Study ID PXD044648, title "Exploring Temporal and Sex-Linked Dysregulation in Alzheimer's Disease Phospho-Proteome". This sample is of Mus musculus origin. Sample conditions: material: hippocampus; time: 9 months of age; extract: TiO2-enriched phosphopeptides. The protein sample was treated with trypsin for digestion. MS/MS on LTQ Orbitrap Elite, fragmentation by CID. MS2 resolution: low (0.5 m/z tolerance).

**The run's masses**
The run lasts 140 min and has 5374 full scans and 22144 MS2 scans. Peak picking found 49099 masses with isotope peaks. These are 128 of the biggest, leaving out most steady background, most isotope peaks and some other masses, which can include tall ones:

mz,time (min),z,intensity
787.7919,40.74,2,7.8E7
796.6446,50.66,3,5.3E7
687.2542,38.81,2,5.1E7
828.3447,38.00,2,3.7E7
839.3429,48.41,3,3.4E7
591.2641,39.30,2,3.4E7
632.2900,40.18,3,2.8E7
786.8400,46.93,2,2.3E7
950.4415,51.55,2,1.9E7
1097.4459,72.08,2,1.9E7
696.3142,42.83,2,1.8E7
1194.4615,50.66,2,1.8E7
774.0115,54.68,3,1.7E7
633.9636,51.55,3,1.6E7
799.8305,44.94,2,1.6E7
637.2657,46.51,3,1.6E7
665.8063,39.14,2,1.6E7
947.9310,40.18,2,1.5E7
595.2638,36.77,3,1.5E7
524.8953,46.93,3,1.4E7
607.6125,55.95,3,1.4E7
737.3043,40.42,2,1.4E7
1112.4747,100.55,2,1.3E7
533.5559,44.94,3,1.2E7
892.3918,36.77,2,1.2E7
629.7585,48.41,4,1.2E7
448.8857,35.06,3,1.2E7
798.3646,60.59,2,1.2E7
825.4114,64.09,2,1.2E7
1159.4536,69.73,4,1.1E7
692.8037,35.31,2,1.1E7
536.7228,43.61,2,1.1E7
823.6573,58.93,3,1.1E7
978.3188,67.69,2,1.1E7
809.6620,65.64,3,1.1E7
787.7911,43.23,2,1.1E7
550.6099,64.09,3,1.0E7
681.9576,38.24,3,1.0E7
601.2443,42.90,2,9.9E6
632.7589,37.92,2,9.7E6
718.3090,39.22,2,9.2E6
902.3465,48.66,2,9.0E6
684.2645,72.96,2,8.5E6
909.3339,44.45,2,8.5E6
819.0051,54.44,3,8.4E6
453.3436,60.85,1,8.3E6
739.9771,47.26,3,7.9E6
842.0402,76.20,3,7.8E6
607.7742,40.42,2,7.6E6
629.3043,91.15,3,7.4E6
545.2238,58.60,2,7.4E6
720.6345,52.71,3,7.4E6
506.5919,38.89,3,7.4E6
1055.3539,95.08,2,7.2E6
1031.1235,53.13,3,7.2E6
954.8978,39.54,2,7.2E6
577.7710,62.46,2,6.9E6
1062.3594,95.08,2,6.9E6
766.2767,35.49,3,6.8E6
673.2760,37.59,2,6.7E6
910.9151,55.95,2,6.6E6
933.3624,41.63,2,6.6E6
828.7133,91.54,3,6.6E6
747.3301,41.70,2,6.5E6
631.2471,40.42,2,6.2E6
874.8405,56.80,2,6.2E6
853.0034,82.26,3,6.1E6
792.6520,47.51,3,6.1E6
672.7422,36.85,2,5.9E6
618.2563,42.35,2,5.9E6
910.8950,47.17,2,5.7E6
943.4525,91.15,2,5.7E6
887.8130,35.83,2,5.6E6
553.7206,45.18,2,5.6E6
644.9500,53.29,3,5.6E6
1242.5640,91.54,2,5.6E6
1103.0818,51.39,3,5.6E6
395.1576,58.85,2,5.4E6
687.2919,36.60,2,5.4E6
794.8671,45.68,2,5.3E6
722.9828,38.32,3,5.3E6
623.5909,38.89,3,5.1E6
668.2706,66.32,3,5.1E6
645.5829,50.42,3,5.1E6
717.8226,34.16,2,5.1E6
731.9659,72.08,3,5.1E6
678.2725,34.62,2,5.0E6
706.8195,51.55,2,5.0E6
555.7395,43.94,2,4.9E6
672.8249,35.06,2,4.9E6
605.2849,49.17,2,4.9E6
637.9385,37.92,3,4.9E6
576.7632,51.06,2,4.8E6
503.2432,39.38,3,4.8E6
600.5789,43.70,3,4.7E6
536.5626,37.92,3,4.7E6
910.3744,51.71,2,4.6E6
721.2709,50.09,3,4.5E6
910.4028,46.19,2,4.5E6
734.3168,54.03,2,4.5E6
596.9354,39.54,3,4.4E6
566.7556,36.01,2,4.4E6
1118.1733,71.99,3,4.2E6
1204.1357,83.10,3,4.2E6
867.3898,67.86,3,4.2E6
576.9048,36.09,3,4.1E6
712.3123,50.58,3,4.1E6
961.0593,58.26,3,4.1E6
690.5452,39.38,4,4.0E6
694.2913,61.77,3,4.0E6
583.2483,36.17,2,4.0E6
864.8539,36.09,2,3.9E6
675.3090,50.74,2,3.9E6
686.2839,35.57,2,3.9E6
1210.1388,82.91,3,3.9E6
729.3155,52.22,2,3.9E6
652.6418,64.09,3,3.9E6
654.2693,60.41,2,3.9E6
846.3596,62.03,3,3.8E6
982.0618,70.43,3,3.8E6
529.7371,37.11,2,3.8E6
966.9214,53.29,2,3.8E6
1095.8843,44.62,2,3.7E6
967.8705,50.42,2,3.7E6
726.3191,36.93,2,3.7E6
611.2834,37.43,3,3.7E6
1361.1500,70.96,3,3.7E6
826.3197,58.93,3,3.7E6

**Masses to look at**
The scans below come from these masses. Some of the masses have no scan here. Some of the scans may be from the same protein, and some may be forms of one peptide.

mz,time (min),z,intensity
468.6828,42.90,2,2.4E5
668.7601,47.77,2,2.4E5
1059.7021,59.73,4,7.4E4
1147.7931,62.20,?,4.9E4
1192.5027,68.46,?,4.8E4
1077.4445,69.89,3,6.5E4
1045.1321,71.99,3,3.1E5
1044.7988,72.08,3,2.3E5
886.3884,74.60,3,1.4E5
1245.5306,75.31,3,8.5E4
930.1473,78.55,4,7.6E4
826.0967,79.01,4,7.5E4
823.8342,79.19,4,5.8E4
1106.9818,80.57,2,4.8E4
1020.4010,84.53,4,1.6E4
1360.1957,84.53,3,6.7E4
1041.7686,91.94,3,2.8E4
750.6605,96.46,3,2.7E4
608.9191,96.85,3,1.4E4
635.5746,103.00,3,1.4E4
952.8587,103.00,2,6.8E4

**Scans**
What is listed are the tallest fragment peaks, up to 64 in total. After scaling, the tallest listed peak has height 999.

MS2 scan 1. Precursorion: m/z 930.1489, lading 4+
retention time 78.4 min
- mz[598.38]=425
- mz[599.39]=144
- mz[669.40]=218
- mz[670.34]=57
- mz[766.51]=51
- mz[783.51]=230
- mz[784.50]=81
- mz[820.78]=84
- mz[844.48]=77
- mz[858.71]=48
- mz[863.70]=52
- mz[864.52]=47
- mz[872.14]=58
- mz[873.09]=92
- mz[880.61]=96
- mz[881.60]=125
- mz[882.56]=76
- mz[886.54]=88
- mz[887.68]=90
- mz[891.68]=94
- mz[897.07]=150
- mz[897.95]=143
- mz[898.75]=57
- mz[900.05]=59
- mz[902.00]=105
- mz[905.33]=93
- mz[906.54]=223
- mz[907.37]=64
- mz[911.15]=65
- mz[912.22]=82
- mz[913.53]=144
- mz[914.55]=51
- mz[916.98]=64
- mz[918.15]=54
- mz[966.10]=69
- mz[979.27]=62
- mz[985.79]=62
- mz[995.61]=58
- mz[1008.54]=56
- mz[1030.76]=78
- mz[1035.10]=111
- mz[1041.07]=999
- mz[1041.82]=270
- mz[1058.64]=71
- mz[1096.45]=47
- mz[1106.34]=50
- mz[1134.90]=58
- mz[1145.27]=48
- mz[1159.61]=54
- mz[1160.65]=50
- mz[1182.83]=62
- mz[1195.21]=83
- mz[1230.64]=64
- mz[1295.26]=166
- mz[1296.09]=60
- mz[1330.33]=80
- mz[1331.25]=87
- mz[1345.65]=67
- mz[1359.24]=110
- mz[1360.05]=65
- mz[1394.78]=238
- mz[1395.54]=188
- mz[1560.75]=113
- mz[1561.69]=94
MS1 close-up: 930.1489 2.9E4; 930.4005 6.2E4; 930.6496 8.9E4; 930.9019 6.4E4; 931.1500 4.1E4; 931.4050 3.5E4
Best candidate: GVNFAEEPMRSDS(ph)EN(deam)GEEEEAAEAGAFNAPVINR [75%] or GVN(deam)FAEEPMRSDS(ph)ENGEEEEAAEAGAFNAPVINR [10%]
Peak assignments for the leading candidate:
mz,ion
598.38,y5
669.40,y6
783.51,y7
1058.64,y10
844.48,b8
873.09,b15(2+)
966.10,b17(2+)
1159.61,b20(2+)
1195.21,b21(2+)
1230.64,b22(2+)
1295.26,b23(2+)
1359.24,b25(2+)
1394.78,b26(2+)
1560.75,b29(2+)
913.53,y8-NH3
916.98,b17-H3PO4(2+)
1345.65,b26-H3PO4(2+)
599.39,y5 M+1
670.34,y6 M+1
784.50,y7 M+1
914.55,y8-NH3 M+1

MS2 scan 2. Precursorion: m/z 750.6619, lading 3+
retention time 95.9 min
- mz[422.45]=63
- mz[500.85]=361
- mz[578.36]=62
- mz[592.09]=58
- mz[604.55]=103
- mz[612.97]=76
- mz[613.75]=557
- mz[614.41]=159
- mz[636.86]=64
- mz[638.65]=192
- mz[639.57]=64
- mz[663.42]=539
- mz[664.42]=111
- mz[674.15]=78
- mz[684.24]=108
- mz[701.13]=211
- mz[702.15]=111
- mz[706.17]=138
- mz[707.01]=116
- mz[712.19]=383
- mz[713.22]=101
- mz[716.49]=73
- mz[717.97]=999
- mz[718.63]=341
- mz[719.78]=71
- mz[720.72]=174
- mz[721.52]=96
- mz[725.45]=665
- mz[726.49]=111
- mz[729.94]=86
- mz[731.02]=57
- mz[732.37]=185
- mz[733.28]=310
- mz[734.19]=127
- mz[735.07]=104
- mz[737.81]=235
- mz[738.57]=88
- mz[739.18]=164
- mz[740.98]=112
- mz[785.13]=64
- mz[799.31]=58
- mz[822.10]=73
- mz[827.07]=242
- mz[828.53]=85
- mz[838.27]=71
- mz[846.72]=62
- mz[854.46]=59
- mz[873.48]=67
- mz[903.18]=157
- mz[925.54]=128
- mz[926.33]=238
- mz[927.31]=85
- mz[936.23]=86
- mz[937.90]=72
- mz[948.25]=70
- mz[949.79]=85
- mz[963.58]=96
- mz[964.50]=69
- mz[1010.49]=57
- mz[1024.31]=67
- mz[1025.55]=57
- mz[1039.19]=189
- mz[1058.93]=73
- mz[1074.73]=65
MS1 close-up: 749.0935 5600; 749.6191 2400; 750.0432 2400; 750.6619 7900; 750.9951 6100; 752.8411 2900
Best candidate: (ac)-S(ph)DPEMGWVPEPPAMTLGASR [65%] or none of these [35%]
Peak assignments:
mz,ion
500.85,y10(2+)
613.75,y12(2+)
663.42,y13(2+)
785.13,y15(2+)
963.58,y18(2+)
739.18,b6
1024.31,b8
926.33,b8-H3PO4
717.97,precursor-H3PO4(3+)
927.31,b8-H3PO4 M+1

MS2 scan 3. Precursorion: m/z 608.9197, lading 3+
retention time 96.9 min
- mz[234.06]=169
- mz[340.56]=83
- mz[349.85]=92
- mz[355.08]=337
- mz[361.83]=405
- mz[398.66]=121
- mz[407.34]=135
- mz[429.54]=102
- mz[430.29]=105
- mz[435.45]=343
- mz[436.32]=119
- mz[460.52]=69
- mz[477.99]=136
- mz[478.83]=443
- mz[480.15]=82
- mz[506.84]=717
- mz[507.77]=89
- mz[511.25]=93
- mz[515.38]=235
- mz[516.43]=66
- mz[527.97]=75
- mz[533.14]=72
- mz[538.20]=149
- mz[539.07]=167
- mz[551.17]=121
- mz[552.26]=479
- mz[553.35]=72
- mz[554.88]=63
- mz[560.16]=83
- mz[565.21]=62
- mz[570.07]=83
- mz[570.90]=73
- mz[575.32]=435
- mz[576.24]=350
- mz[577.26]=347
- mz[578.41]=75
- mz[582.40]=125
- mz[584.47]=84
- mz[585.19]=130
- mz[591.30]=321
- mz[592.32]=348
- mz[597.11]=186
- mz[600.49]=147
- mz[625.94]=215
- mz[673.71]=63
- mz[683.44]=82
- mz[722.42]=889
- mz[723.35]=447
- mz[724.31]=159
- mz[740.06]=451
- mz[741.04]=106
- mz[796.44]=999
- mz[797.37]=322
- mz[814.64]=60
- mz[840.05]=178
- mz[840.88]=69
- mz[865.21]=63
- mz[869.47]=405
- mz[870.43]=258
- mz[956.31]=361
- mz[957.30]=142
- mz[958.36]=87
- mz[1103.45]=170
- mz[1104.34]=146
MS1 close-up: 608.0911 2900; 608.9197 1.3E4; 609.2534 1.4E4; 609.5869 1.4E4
Best candidate: APS(ph)SDEEC(cam)FFDLLSK [55%] or APSS(ph)DEEC(cam)FFDLLSK [45%]
Peak assignments for the leading candidate:
mz,ion
234.06,y2
575.32,y5
722.42,y6
361.83,y6(2+)
869.47,y7
435.45,y7(2+)
515.38,y8(2+)
538.20,b5
398.66,b7(2+)
956.31,b8
478.83,b8(2+)
1103.45,b9
552.26,b9(2+)
625.94,b10(2+)
683.44,b11(2+)
740.06,b12(2+)
796.44,b13(2+)
840.05,b14(2+)
349.85,b7-H3PO4(2+)
723.35,y6 M+1
870.43,y7 M+1
957.30,b8 M+1
1104.34,b9 M+1

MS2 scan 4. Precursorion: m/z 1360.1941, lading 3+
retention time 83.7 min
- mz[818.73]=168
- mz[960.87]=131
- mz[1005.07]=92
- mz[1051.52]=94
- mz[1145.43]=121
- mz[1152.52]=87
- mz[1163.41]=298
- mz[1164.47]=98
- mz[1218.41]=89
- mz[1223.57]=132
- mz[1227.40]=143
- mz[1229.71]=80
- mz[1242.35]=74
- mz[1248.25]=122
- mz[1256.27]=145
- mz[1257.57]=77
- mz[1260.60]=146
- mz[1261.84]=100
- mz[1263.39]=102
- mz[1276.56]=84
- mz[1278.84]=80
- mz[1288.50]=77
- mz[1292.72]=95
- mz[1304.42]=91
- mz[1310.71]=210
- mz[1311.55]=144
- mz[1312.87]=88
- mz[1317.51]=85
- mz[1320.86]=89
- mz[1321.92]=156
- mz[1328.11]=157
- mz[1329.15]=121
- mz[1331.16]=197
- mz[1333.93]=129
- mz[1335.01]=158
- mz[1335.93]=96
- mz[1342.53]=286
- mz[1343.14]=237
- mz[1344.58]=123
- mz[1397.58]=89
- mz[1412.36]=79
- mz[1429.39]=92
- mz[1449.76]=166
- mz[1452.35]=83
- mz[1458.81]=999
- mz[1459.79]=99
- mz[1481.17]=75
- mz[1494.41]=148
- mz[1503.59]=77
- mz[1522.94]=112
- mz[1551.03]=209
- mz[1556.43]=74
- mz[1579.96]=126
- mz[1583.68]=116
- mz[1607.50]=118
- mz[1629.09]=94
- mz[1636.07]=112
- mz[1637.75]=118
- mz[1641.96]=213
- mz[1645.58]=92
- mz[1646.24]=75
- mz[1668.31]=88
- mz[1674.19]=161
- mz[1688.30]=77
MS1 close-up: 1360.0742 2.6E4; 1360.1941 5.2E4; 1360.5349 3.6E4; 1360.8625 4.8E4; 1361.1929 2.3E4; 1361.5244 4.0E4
Best candidate: DAEEALDSFGGAPLDNS(ph)ADDADADGPGDSGDGEDELEMTK [90%]
Peak assignments:
mz,ion
1051.52,y9
1223.57,y11
1310.71,y12
1005.07,y20(2+)
1458.81,y28(2+)
1522.94,y30(2+)
1551.03,y31(2+)
1668.31,y33(2+)
1163.41,b12
1260.60,b13
1145.43,b12-H2O
1278.84,b27-H3PO4(2+)
1494.41,y29(2+) or b32-H3PO4(2+)
1311.55,y12 M+1

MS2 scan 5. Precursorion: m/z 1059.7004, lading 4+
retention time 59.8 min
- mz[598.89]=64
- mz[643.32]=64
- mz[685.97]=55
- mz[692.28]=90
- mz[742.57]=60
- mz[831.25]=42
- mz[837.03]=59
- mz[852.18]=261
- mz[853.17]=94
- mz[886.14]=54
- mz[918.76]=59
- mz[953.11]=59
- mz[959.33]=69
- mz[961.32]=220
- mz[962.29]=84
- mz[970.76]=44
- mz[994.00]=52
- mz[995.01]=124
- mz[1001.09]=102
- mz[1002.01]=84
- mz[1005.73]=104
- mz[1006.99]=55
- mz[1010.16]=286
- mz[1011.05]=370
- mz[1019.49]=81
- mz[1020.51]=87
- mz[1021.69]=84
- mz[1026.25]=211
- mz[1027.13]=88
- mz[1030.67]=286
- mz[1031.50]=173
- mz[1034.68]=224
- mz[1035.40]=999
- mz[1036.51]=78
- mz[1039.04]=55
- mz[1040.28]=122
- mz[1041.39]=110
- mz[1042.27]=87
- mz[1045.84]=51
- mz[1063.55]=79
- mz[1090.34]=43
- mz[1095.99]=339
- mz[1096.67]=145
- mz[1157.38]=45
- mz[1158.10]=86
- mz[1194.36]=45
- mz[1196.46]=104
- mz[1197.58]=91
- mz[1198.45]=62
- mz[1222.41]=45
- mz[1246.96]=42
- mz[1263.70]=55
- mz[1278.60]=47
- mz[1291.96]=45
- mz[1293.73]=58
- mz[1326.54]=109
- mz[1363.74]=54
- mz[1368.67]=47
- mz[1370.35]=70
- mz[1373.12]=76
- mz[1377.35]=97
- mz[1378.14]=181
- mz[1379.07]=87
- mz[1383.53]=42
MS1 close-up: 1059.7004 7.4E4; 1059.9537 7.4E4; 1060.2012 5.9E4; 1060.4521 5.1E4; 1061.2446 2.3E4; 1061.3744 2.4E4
Best candidate: NTADHDES(ph)PPRT(ph)PTGNAPSSESDIDISSPNVSHDESIAK picked at isotope +1 [40%] or NT(ph)ADHDESPPRT(ph)PTGNAPSSESDIDISSPNVSHDESIAK picked at isotope +1 [10%] or NT(ph)ADHDES(ph)PPRTPTGNAPSSESDIDISSPNVSHDESIAK picked at isotope +1 [10%] or none of these [40%]
Peak assignments for the leading candidate:
mz,ion
1196.46,y11
598.89,y11(2+)
685.97,y13(2+)
1095.99,y31(3+)
1010.16,b18(2+)
852.18,b8-H3PO4
1383.53,b12-H3PO4
692.28,b12-H3PO4(2+)
961.32,b17(2+) or b18-H3PO4(2+)
1035.40,precursor-H3PO4(4+)
853.17,b8-H3PO4 M+1
1197.58,y11 M+1

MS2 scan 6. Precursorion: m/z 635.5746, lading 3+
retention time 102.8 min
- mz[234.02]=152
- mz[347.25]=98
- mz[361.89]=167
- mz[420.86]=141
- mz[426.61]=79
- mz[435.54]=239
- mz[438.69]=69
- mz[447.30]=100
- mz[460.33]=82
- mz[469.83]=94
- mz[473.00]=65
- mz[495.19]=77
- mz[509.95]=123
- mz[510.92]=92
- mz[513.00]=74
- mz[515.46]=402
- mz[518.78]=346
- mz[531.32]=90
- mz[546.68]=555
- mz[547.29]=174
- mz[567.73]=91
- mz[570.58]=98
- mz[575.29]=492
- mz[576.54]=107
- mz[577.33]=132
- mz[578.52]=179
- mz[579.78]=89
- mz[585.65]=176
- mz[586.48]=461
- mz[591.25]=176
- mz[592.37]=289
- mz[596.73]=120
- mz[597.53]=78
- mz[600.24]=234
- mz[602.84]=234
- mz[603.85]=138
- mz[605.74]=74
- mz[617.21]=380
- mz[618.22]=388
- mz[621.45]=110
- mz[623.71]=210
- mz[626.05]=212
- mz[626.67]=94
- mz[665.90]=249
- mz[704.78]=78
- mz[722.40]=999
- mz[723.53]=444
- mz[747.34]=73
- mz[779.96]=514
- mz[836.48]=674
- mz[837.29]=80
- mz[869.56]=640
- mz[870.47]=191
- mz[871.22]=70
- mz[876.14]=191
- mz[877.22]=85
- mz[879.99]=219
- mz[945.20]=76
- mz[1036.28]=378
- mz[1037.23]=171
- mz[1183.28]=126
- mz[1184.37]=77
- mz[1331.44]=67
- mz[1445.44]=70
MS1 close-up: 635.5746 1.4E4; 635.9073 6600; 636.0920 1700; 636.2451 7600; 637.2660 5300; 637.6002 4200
Best candidate: APS(ph)S(ph)DEEC(cam)FFDLLSK [99%]
Peak assignments:
mz,ion
234.02,y2
347.25,y3
460.33,y4
575.29,y5
722.40,y6
361.89,y6(2+)
869.56,y7
435.54,y7(2+)
515.46,y8(2+)
579.78,y9(2+)
618.22,b5
747.34,b6
876.14,b7
438.69,b7(2+)
1036.28,b8
518.78,b8(2+)
1183.28,b9
592.37,b9(2+)
665.90,b10(2+)
1445.44,b11
779.96,b12(2+)
836.48,b13(2+)
879.99,b14(2+)
600.24,b5-H2O
469.83,b8-H3PO4(2+)
723.53,y6 M+1
870.47,y7 M+1
877.22,b7 M+1
1037.23,b8 M+1
1184.37,b9 M+1

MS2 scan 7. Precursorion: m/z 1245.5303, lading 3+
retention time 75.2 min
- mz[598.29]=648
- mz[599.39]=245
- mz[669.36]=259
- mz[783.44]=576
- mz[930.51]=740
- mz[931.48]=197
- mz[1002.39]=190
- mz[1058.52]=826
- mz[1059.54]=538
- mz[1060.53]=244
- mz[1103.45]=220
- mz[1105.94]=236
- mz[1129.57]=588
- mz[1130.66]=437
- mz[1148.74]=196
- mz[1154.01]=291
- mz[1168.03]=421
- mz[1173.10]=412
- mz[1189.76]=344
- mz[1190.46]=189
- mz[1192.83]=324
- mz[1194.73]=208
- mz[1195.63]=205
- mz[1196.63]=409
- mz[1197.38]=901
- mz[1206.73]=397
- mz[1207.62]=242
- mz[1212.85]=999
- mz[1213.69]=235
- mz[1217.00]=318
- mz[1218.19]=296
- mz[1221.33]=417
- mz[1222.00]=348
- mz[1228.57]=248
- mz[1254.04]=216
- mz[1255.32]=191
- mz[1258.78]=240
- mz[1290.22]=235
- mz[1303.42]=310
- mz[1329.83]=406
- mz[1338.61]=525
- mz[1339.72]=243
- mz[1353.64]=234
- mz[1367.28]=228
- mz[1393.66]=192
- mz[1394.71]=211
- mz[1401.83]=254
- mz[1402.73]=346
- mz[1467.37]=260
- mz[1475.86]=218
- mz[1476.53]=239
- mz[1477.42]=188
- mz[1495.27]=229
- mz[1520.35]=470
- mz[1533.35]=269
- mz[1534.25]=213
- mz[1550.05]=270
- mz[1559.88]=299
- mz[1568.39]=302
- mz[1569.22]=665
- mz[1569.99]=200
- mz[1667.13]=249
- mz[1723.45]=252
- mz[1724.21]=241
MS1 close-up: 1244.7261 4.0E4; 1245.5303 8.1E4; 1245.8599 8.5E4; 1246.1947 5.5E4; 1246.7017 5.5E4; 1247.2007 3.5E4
Best candidate: GVNFAEEPM(ox)RSDS(ph)EN(deam)GEEEEAAEAGAFNAPVINR picked at isotope +1 [70%] or GVN(deam)FAEEPM(ox)RSDS(ph)ENGEEEEAAEAGAFNAPVINR picked at isotope +1 [15%]
Peak assignments for the leading candidate:
mz,ion
598.29,y5
669.36,y6
783.44,y7
930.51,y8
1058.52,y10
1129.57,y11
1258.78,y12
1192.83,y22(2+)
1303.42,b23(2+)
1338.61,b24(2+)
1367.28,b25(2+)
1402.73,b26(2+)
1476.53,b27(2+)
1533.35,b28(2+)
1667.13,b31(2+)
1154.01,b21-H3PO4(2+)
1189.76,b22-H3PO4(2+)
1254.04,b23-H3PO4(2+)
1353.64,b26-H3PO4(2+)
1393.66,b26-H2O(2+)
1568.39,b30-H3PO4(2+) or b29(2+)
1723.45,b32(2+) or y31-H2O(2+)
1212.85,precursor-H3PO4(3+)
599.39,y5 M+1
931.48,y8 M+1
1059.54,y10 M+1
1130.66,y11 M+1

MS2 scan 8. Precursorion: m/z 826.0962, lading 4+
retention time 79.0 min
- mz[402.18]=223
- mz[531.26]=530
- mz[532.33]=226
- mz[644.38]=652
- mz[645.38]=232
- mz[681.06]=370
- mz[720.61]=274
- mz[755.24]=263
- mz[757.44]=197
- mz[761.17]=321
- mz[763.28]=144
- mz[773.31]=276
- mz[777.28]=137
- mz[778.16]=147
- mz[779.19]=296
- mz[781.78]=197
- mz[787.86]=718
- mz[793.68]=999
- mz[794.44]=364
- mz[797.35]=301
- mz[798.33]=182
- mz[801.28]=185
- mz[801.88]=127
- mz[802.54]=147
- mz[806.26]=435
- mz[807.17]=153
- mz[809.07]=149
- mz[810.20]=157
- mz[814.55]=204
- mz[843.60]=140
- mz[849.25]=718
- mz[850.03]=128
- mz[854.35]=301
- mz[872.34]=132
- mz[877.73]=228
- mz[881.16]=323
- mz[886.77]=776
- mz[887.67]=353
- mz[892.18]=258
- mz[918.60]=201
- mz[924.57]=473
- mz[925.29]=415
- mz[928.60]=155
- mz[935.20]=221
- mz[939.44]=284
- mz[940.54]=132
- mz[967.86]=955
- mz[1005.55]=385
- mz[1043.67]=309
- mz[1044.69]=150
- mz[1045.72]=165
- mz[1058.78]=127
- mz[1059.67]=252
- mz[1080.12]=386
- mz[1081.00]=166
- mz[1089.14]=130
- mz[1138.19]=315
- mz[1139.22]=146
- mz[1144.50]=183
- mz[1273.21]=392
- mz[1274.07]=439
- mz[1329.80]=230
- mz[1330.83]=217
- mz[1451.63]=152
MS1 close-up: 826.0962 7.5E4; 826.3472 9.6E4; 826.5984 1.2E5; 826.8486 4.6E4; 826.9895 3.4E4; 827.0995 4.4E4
Best candidate: unknown

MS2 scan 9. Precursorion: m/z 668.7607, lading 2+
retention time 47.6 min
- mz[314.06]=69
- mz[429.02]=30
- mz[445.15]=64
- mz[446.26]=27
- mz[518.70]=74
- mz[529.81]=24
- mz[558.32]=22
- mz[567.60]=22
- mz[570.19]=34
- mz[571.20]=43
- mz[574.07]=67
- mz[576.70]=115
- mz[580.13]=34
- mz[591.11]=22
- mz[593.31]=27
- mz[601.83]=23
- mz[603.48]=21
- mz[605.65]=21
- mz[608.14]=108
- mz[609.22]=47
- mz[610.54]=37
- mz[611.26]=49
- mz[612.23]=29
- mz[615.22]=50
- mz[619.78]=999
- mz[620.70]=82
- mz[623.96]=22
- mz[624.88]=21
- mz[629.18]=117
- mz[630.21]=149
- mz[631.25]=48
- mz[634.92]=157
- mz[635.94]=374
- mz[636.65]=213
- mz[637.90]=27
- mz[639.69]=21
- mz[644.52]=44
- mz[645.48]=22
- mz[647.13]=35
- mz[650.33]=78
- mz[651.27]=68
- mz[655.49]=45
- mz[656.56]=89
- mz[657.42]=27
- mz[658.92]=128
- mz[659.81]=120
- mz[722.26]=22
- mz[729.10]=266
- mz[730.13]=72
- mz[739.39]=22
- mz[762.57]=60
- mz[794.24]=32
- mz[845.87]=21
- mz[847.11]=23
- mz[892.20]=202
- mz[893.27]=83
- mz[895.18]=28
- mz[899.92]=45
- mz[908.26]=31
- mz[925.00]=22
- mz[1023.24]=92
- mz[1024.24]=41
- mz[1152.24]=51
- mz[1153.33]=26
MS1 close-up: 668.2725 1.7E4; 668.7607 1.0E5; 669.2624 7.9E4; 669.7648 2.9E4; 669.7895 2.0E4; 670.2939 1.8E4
Best candidate: LAEMYGGGES(ph)DK [99%]
Peak assignments:
mz,ion
429.02,y3
615.22,y5
729.10,y7
892.20,y8
1023.24,y9
1152.24,y10
576.70,y10(2+)
314.06,b3
445.15,b4
608.14,b5
722.26,b7
908.26,b9
574.07,y6-H3PO4
794.24,y8-H3PO4
647.13,b6-H2O
580.13,a5
619.78,precursor-H3PO4(2+)
609.22,b5 M+1
730.13,y7 M+1
893.27,y8 M+1
1024.24,y9 M+1
1153.33,y10 M+1

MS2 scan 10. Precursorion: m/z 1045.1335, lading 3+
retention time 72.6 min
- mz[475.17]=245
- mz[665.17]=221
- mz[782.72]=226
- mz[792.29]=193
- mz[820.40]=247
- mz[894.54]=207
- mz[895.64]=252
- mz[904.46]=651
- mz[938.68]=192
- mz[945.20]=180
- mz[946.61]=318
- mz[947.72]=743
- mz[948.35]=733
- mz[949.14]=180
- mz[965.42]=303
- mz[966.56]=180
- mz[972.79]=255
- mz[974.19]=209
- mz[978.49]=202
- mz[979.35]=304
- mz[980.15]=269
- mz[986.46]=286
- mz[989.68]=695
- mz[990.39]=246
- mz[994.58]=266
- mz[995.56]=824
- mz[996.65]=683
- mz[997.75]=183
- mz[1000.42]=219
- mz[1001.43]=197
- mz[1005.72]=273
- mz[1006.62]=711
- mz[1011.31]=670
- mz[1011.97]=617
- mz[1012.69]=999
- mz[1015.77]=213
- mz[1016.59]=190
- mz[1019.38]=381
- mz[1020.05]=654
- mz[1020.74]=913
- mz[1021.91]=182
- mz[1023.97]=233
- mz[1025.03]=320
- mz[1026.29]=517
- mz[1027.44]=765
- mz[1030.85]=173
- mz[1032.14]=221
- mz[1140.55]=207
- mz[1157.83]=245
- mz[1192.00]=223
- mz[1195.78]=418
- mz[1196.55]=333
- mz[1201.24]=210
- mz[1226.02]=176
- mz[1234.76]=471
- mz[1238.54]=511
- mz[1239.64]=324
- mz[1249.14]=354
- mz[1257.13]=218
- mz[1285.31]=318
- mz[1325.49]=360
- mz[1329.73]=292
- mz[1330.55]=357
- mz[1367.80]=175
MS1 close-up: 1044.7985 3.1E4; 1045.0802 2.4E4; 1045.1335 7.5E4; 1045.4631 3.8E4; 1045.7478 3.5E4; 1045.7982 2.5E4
Best candidate: QVVEYYASQGISPGAPRPST(ph)PAMTPS(ph)PSP picked at isotope +1 [20%] or QVVEYYASQGISPGAPRPST(ph)PAMTPSPS(ph)P picked at isotope +1 [15%] or QVVEYYASQGISPGAPRPSTPAMT(ph)PS(ph)PSP picked at isotope +1 [5%] or QVVEYYASQGISPGAPRPSTPAMT(ph)PSPS(ph)P picked at isotope +1 [5%] or none of these [55%]
Peak assignments for the leading candidate:
mz,ion
665.17,y6
792.29,y14(2+)
904.46,y17(2+)
947.72,y18(2+)
1140.55,y22(2+)
1238.54,b11
1325.49,b12
994.58,b19(2+)
1234.76,b23(2+)
1285.31,b24(2+)
1011.97,precursor-H3PO4(3+)
1239.64,b11 M+1

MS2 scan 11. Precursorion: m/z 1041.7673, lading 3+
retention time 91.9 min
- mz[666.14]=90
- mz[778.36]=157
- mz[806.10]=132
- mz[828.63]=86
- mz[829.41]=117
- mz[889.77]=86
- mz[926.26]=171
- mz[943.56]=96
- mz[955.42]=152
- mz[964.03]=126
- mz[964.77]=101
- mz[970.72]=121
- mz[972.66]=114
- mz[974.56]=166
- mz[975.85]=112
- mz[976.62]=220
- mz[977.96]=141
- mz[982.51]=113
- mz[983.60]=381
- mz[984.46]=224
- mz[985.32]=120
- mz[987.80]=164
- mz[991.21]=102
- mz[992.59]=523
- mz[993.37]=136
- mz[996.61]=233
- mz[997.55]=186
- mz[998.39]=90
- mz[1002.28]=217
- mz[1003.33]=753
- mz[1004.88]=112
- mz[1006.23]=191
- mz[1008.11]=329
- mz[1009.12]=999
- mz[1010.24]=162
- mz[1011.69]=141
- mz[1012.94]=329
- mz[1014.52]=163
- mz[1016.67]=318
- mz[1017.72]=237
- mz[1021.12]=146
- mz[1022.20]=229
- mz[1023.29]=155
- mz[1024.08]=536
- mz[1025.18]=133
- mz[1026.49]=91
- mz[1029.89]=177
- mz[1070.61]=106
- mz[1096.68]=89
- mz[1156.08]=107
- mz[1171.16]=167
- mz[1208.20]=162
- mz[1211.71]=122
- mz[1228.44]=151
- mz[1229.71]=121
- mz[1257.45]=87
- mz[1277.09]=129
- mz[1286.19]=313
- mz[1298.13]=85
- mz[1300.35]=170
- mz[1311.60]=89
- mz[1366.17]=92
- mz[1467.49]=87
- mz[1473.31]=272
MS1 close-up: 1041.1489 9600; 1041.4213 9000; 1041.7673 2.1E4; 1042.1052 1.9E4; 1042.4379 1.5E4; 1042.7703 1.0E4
Best candidate: QPLQFHVFDAEDGATS(ph)PSSDTFLGSTEC(cam) [40%] or QPLQFHVFDAEDGATSPS(ph)SDTFLGSTEC(cam) [5%] or none of these [55%]
Peak assignments for the leading candidate:
mz,ion
666.14,y6
1467.49,y13
778.36,b14(2+)
1156.08,b21(2+)
1229.71,b22(2+)
1286.19,b23(2+)
1473.31,b27(2+)
955.42,b18-H3PO4(2+)
1009.12,precursor-H3PO4(3+)

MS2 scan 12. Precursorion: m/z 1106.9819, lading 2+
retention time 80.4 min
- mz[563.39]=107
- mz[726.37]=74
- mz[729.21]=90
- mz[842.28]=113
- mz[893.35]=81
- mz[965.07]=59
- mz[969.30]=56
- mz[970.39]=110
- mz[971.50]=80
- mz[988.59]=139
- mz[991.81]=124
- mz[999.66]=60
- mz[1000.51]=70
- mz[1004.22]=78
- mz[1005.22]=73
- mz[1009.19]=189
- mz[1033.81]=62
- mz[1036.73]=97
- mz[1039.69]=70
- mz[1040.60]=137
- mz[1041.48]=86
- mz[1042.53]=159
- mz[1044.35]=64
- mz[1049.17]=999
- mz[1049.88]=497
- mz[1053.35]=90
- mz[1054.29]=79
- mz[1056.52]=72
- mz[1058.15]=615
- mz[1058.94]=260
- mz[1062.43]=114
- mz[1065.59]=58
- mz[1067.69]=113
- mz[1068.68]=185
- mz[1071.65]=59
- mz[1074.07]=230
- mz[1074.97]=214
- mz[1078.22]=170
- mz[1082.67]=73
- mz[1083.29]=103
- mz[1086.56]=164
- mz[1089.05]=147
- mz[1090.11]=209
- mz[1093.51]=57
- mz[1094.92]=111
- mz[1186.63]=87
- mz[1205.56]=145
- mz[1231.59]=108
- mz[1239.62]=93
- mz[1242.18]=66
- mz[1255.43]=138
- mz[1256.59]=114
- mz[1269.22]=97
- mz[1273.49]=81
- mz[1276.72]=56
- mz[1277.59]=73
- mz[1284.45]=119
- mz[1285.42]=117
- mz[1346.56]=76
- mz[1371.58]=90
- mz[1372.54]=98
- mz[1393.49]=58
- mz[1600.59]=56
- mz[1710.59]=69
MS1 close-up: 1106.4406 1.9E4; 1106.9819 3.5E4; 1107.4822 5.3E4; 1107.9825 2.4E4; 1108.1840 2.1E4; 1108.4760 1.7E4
Best candidate: LGESVQDLSS(ph)FDEYSSELK [60%] or LGESVQDLS(ph)SFDEYSSELK [25%]
Peak assignments for the leading candidate:
mz,ion
563.39,y5
726.37,y6
970.39,y8
1284.45,y10
1371.58,y11
729.21,b7
842.28,b8
1186.63,y10-H3PO4
1273.49,y11-H3PO4
1710.59,y14-NH3
1058.15,precursor-H3PO4(2+)
971.50,y8 M+1
1285.42,y10 M+1

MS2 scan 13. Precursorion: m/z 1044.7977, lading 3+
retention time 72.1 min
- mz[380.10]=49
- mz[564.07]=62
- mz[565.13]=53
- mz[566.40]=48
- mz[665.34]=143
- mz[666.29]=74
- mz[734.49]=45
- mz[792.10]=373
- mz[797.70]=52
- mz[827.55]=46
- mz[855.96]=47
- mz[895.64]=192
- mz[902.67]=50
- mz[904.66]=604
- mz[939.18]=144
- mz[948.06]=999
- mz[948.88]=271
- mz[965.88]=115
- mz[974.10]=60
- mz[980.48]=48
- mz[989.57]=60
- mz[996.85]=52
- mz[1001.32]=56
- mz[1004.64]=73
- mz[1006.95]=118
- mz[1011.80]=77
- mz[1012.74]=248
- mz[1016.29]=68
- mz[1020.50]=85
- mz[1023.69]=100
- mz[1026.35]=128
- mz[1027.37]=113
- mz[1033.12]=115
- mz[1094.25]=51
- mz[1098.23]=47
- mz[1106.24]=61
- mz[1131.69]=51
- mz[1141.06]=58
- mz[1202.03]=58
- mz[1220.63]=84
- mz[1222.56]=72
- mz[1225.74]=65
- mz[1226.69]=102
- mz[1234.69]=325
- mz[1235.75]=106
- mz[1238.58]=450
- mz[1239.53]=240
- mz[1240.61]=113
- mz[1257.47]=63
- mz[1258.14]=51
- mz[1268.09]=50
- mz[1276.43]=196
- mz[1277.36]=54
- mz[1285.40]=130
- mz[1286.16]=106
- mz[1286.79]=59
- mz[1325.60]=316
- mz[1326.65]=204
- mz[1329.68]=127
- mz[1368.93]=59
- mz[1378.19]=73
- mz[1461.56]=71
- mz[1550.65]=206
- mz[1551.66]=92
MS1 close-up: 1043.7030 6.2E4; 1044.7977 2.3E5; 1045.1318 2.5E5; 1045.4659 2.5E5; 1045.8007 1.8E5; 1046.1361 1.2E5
Best candidate: QVVEYYASQGISPGAPRPST(ph)PAMTPSPS(ph)P [30%] or QVVEYYASQGISPGAPRPST(ph)PAMTPS(ph)PSP [15%] or QVVEYYASQGISPGAPRPS(ph)TPAMTPSPS(ph)P [15%] or QVVEYYASQGISPGAPRPSTPAMT(ph)PSPS(ph)P [10%] or none of these [30%]
Peak assignments for the leading candidate:
mz,ion
380.10,y3
564.07,y5
665.34,y6
1329.68,y12
792.10,y14(2+)
827.55,y15(2+)
904.66,y17(2+)
948.06,y18(2+)
1004.64,y19(2+)
1033.12,y20(2+)
1257.47,y24(2+)
1238.58,b11
1325.60,b12
1550.65,b15
902.67,b17(2+)
1234.69,b23(2+)
1285.40,b24(2+)
1220.63,b11-H2O
1225.74,b23-H2O(2+)
1276.43,b24-H2O(2+) or b24-NH3(2+)
666.29,y6 M+1
1239.53,b11 M+1
1326.65,b12 M+1
1551.66,b15 M+1

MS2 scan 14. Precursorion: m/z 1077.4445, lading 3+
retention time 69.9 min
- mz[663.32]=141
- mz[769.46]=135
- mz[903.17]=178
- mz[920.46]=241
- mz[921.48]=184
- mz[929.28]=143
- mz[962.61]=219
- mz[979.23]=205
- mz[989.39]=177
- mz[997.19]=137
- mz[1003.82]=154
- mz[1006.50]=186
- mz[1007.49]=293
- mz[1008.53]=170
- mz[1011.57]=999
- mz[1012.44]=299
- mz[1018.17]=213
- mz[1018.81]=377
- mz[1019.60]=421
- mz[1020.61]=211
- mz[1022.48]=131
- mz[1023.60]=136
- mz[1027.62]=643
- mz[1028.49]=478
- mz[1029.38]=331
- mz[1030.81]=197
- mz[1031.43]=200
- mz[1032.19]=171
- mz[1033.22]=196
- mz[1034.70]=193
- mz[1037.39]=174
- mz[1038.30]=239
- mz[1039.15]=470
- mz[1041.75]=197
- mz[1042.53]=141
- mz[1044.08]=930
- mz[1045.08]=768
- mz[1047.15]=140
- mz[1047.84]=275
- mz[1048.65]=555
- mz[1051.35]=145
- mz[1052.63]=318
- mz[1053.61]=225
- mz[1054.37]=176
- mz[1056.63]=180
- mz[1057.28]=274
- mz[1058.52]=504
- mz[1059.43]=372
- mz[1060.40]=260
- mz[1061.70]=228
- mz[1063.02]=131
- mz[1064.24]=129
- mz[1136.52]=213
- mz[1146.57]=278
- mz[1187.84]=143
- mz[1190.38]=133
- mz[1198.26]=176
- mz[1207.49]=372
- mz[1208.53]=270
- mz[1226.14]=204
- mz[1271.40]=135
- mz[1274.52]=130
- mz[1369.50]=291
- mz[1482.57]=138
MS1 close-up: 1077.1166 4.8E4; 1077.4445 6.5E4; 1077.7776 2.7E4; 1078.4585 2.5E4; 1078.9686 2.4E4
Best candidate: S(ph)APDGGDEETQEQLQDQIAESGSIEEEEK picked at isotope +2 [75%] or SAPDGGDEET(ph)QEQLQDQIAESGSIEEEEK picked at isotope +2 [10%] or none of these [15%]
Peak assignments for the leading candidate:
mz,ion
663.32,y5
920.46,y8
1007.49,y9
1136.52,y10
1207.49,y11
903.17,y16(2+)
1031.43,y18(2+)
1039.15,b10
769.46,b14(2+)
1011.57,b18(2+)
1047.15,b19(2+)
989.39,y9-H2O
962.61,b18-H3PO4(2+)
1044.08,precursor-H3PO4(3+)
1008.53,y9 M+1
1208.53,y11 M+1

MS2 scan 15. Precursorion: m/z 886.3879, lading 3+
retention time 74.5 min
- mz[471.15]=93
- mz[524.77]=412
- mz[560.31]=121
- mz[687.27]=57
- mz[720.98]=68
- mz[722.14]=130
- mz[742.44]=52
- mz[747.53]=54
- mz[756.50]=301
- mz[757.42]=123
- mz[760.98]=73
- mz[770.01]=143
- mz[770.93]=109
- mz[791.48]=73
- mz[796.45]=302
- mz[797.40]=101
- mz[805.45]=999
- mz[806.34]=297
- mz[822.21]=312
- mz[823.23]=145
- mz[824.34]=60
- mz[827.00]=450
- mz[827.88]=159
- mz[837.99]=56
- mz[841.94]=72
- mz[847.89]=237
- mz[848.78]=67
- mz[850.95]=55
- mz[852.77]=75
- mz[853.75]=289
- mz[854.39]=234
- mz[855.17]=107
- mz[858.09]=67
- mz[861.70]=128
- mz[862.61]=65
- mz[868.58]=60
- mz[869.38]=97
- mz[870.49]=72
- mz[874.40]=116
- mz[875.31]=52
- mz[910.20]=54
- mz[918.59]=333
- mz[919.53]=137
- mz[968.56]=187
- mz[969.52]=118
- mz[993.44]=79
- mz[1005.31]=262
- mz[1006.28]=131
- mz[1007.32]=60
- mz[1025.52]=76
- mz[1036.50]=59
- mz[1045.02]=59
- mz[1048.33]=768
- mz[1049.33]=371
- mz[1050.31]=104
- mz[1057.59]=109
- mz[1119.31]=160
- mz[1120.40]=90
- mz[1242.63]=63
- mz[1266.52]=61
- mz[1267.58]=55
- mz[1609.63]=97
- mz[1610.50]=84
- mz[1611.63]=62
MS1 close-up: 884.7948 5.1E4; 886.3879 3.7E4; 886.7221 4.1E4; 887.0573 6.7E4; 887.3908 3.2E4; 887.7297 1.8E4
Best candidate: SRS(ph)PVDSPVPASMFAPEPSS(ph)PGAAR [55%] or SRS(ph)PVDSPVPASMFAPEPS(ph)SPGAAR [20%] or S(ph)RSPVDSPVPASMFAPEPSS(ph)PGAAR [5%] or none of these [20%]
Peak assignments for the leading candidate:
mz,ion
471.15,y5
822.21,y8
1048.33,y10
524.77,y10(2+)
1119.31,y11
560.31,y11(2+)
1266.52,y12
827.00,y16(2+)
968.56,y19(2+)
722.14,b6
1005.31,b9
770.01,b14(2+)
1609.63,b15
805.45,b15(2+)
918.59,b17(2+)
687.27,b13-H2O(2+)
720.98,b14-H3PO4(2+)
756.50,b15-H3PO4(2+)
796.45,b15-H2O(2+)
869.38,b17-H3PO4(2+)
1045.02,b20-H3PO4(2+)
823.23,y8 M+1
1006.28,b9 M+1
1049.33,y10 M+1
1120.40,y11 M+1
1267.58,y12 M+1
1610.50,b15 M+1

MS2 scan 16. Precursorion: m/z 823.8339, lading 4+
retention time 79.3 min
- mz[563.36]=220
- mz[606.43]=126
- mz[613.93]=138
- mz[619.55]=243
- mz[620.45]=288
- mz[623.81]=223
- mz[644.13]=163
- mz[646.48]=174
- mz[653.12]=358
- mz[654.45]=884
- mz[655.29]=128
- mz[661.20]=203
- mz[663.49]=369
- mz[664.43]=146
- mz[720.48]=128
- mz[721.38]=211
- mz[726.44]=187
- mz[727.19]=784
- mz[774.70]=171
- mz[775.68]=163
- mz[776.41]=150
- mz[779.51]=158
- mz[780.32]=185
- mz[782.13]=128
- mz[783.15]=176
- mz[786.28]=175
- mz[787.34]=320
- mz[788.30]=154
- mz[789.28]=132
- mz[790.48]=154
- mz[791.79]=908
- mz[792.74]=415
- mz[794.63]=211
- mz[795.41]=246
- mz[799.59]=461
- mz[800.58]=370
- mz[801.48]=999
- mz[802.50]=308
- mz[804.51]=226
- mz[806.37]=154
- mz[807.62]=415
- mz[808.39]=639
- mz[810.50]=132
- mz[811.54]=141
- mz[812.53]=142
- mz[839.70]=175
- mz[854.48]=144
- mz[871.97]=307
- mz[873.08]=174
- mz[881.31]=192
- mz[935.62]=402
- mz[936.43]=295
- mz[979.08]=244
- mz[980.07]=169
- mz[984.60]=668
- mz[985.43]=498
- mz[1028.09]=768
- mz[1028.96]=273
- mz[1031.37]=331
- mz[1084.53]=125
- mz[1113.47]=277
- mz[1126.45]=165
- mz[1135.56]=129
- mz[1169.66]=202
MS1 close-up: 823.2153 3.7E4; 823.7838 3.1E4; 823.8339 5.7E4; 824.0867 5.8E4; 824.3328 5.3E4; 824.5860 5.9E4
Best candidate: QVVEYYASQGIS(ph)PGAPRPSTPAMT(ph)PS(ph)PS(ph)P [20%] or QVVEYYASQGIS(ph)PGAPRPST(ph)PAMTPS(ph)PS(ph)P [15%] or QVVEYYASQGISPGAPRPS(ph)TPAMT(ph)PS(ph)PS(ph)P [10%] or QVVEYYASQGISPGAPRPST(ph)PAMT(ph)PS(ph)PS(ph)P [5%] or none of these [50%]
Peak assignments for the leading candidate:
mz,ion
644.13,y5
1028.09,y18(2+)
780.32,b14(2+)
727.19,y6-H3PO4
1084.53,y19(2+) or b21-H3PO4(2+)
799.59,precursor-H3PO4(4+)

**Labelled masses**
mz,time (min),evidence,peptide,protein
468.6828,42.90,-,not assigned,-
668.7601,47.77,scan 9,LAEMYGGGES(ph)DK,Cdh10
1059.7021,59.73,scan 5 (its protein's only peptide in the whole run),NTADHDES(ph)PPRT(ph)PTGNAPSSESDIDISSPNVSHDESIAK picked at isotope +1 (only a guess),"Kat7, if the peptide is right (rests on one peptide)"
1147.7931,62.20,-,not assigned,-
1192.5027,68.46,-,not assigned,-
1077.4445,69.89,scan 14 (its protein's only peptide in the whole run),S(ph)APDGGDEETQEQLQDQIAESGSIEEEEK picked at isotope +2 (site uncertain),Wdfy3 (rests on one peptide)
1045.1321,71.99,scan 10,QVVEYYASQGISPGAPRPST(ph)PAMTPS(ph)PSP picked at isotope +1 (only a guess),"Cpne6, if the peptide is right"
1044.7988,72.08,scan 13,QVVEYYASQGISPGAPRPST(ph)PAMTPSPS(ph)P (only a guess),"Cpne6, if the peptide is right"
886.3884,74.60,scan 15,SRS(ph)PVDSPVPASMFAPEPSS(ph)PGAAR (site uncertain),Gtpbp1
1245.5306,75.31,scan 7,GVNFAEEPM(ox)RSDS(ph)EN(deam)GEEEEAAEAGAFNAPVINR picked at isotope +1 (uncertain),Prkar2b
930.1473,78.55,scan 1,GVNFAEEPMRSDS(ph)EN(deam)GEEEEAAEAGAFNAPVINR (uncertain),Prkar2b
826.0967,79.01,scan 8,not assigned,-
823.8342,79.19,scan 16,QVVEYYASQGIS(ph)PGAPRPSTPAMT(ph)PS(ph)PS(ph)P (only a guess),"Cpne6, if the peptide is right"
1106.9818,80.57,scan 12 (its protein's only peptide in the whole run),LGESVQDLSS(ph)FDEYSSELK (site uncertain),Atp6v1h (rests on one peptide)
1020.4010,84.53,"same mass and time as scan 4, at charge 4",DAEEALDSFGGAPLDNS(ph)ADDADADGPGDSGDGEDELEMTK,Kcnc1
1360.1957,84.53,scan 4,DAEEALDSFGGAPLDNS(ph)ADDADADGPGDSGDGEDELEMTK,Kcnc1
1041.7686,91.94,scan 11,QPLQFHVFDAEDGATS(ph)PSSDTFLGSTEC(cam) (only a guess),"Cpne6, if the peptide is right"
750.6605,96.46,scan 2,(ac)-S(ph)DPEMGWVPEPPAMTLGASR (uncertain),"Cpne6, if the peptide is right"
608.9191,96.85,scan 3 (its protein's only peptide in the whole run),APS(ph)SDEEC(cam)FFDLLSK (site uncertain),Gpsm1 (rests on one peptide)
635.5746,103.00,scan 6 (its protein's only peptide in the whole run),APS(ph)S(ph)DEEC(cam)FFDLLSK,Gpsm1 (rests on one peptide)
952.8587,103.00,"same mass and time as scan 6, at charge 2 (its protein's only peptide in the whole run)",APS(ph)S(ph)DEEC(cam)FFDLLSK,Gpsm1 (rests on one peptide)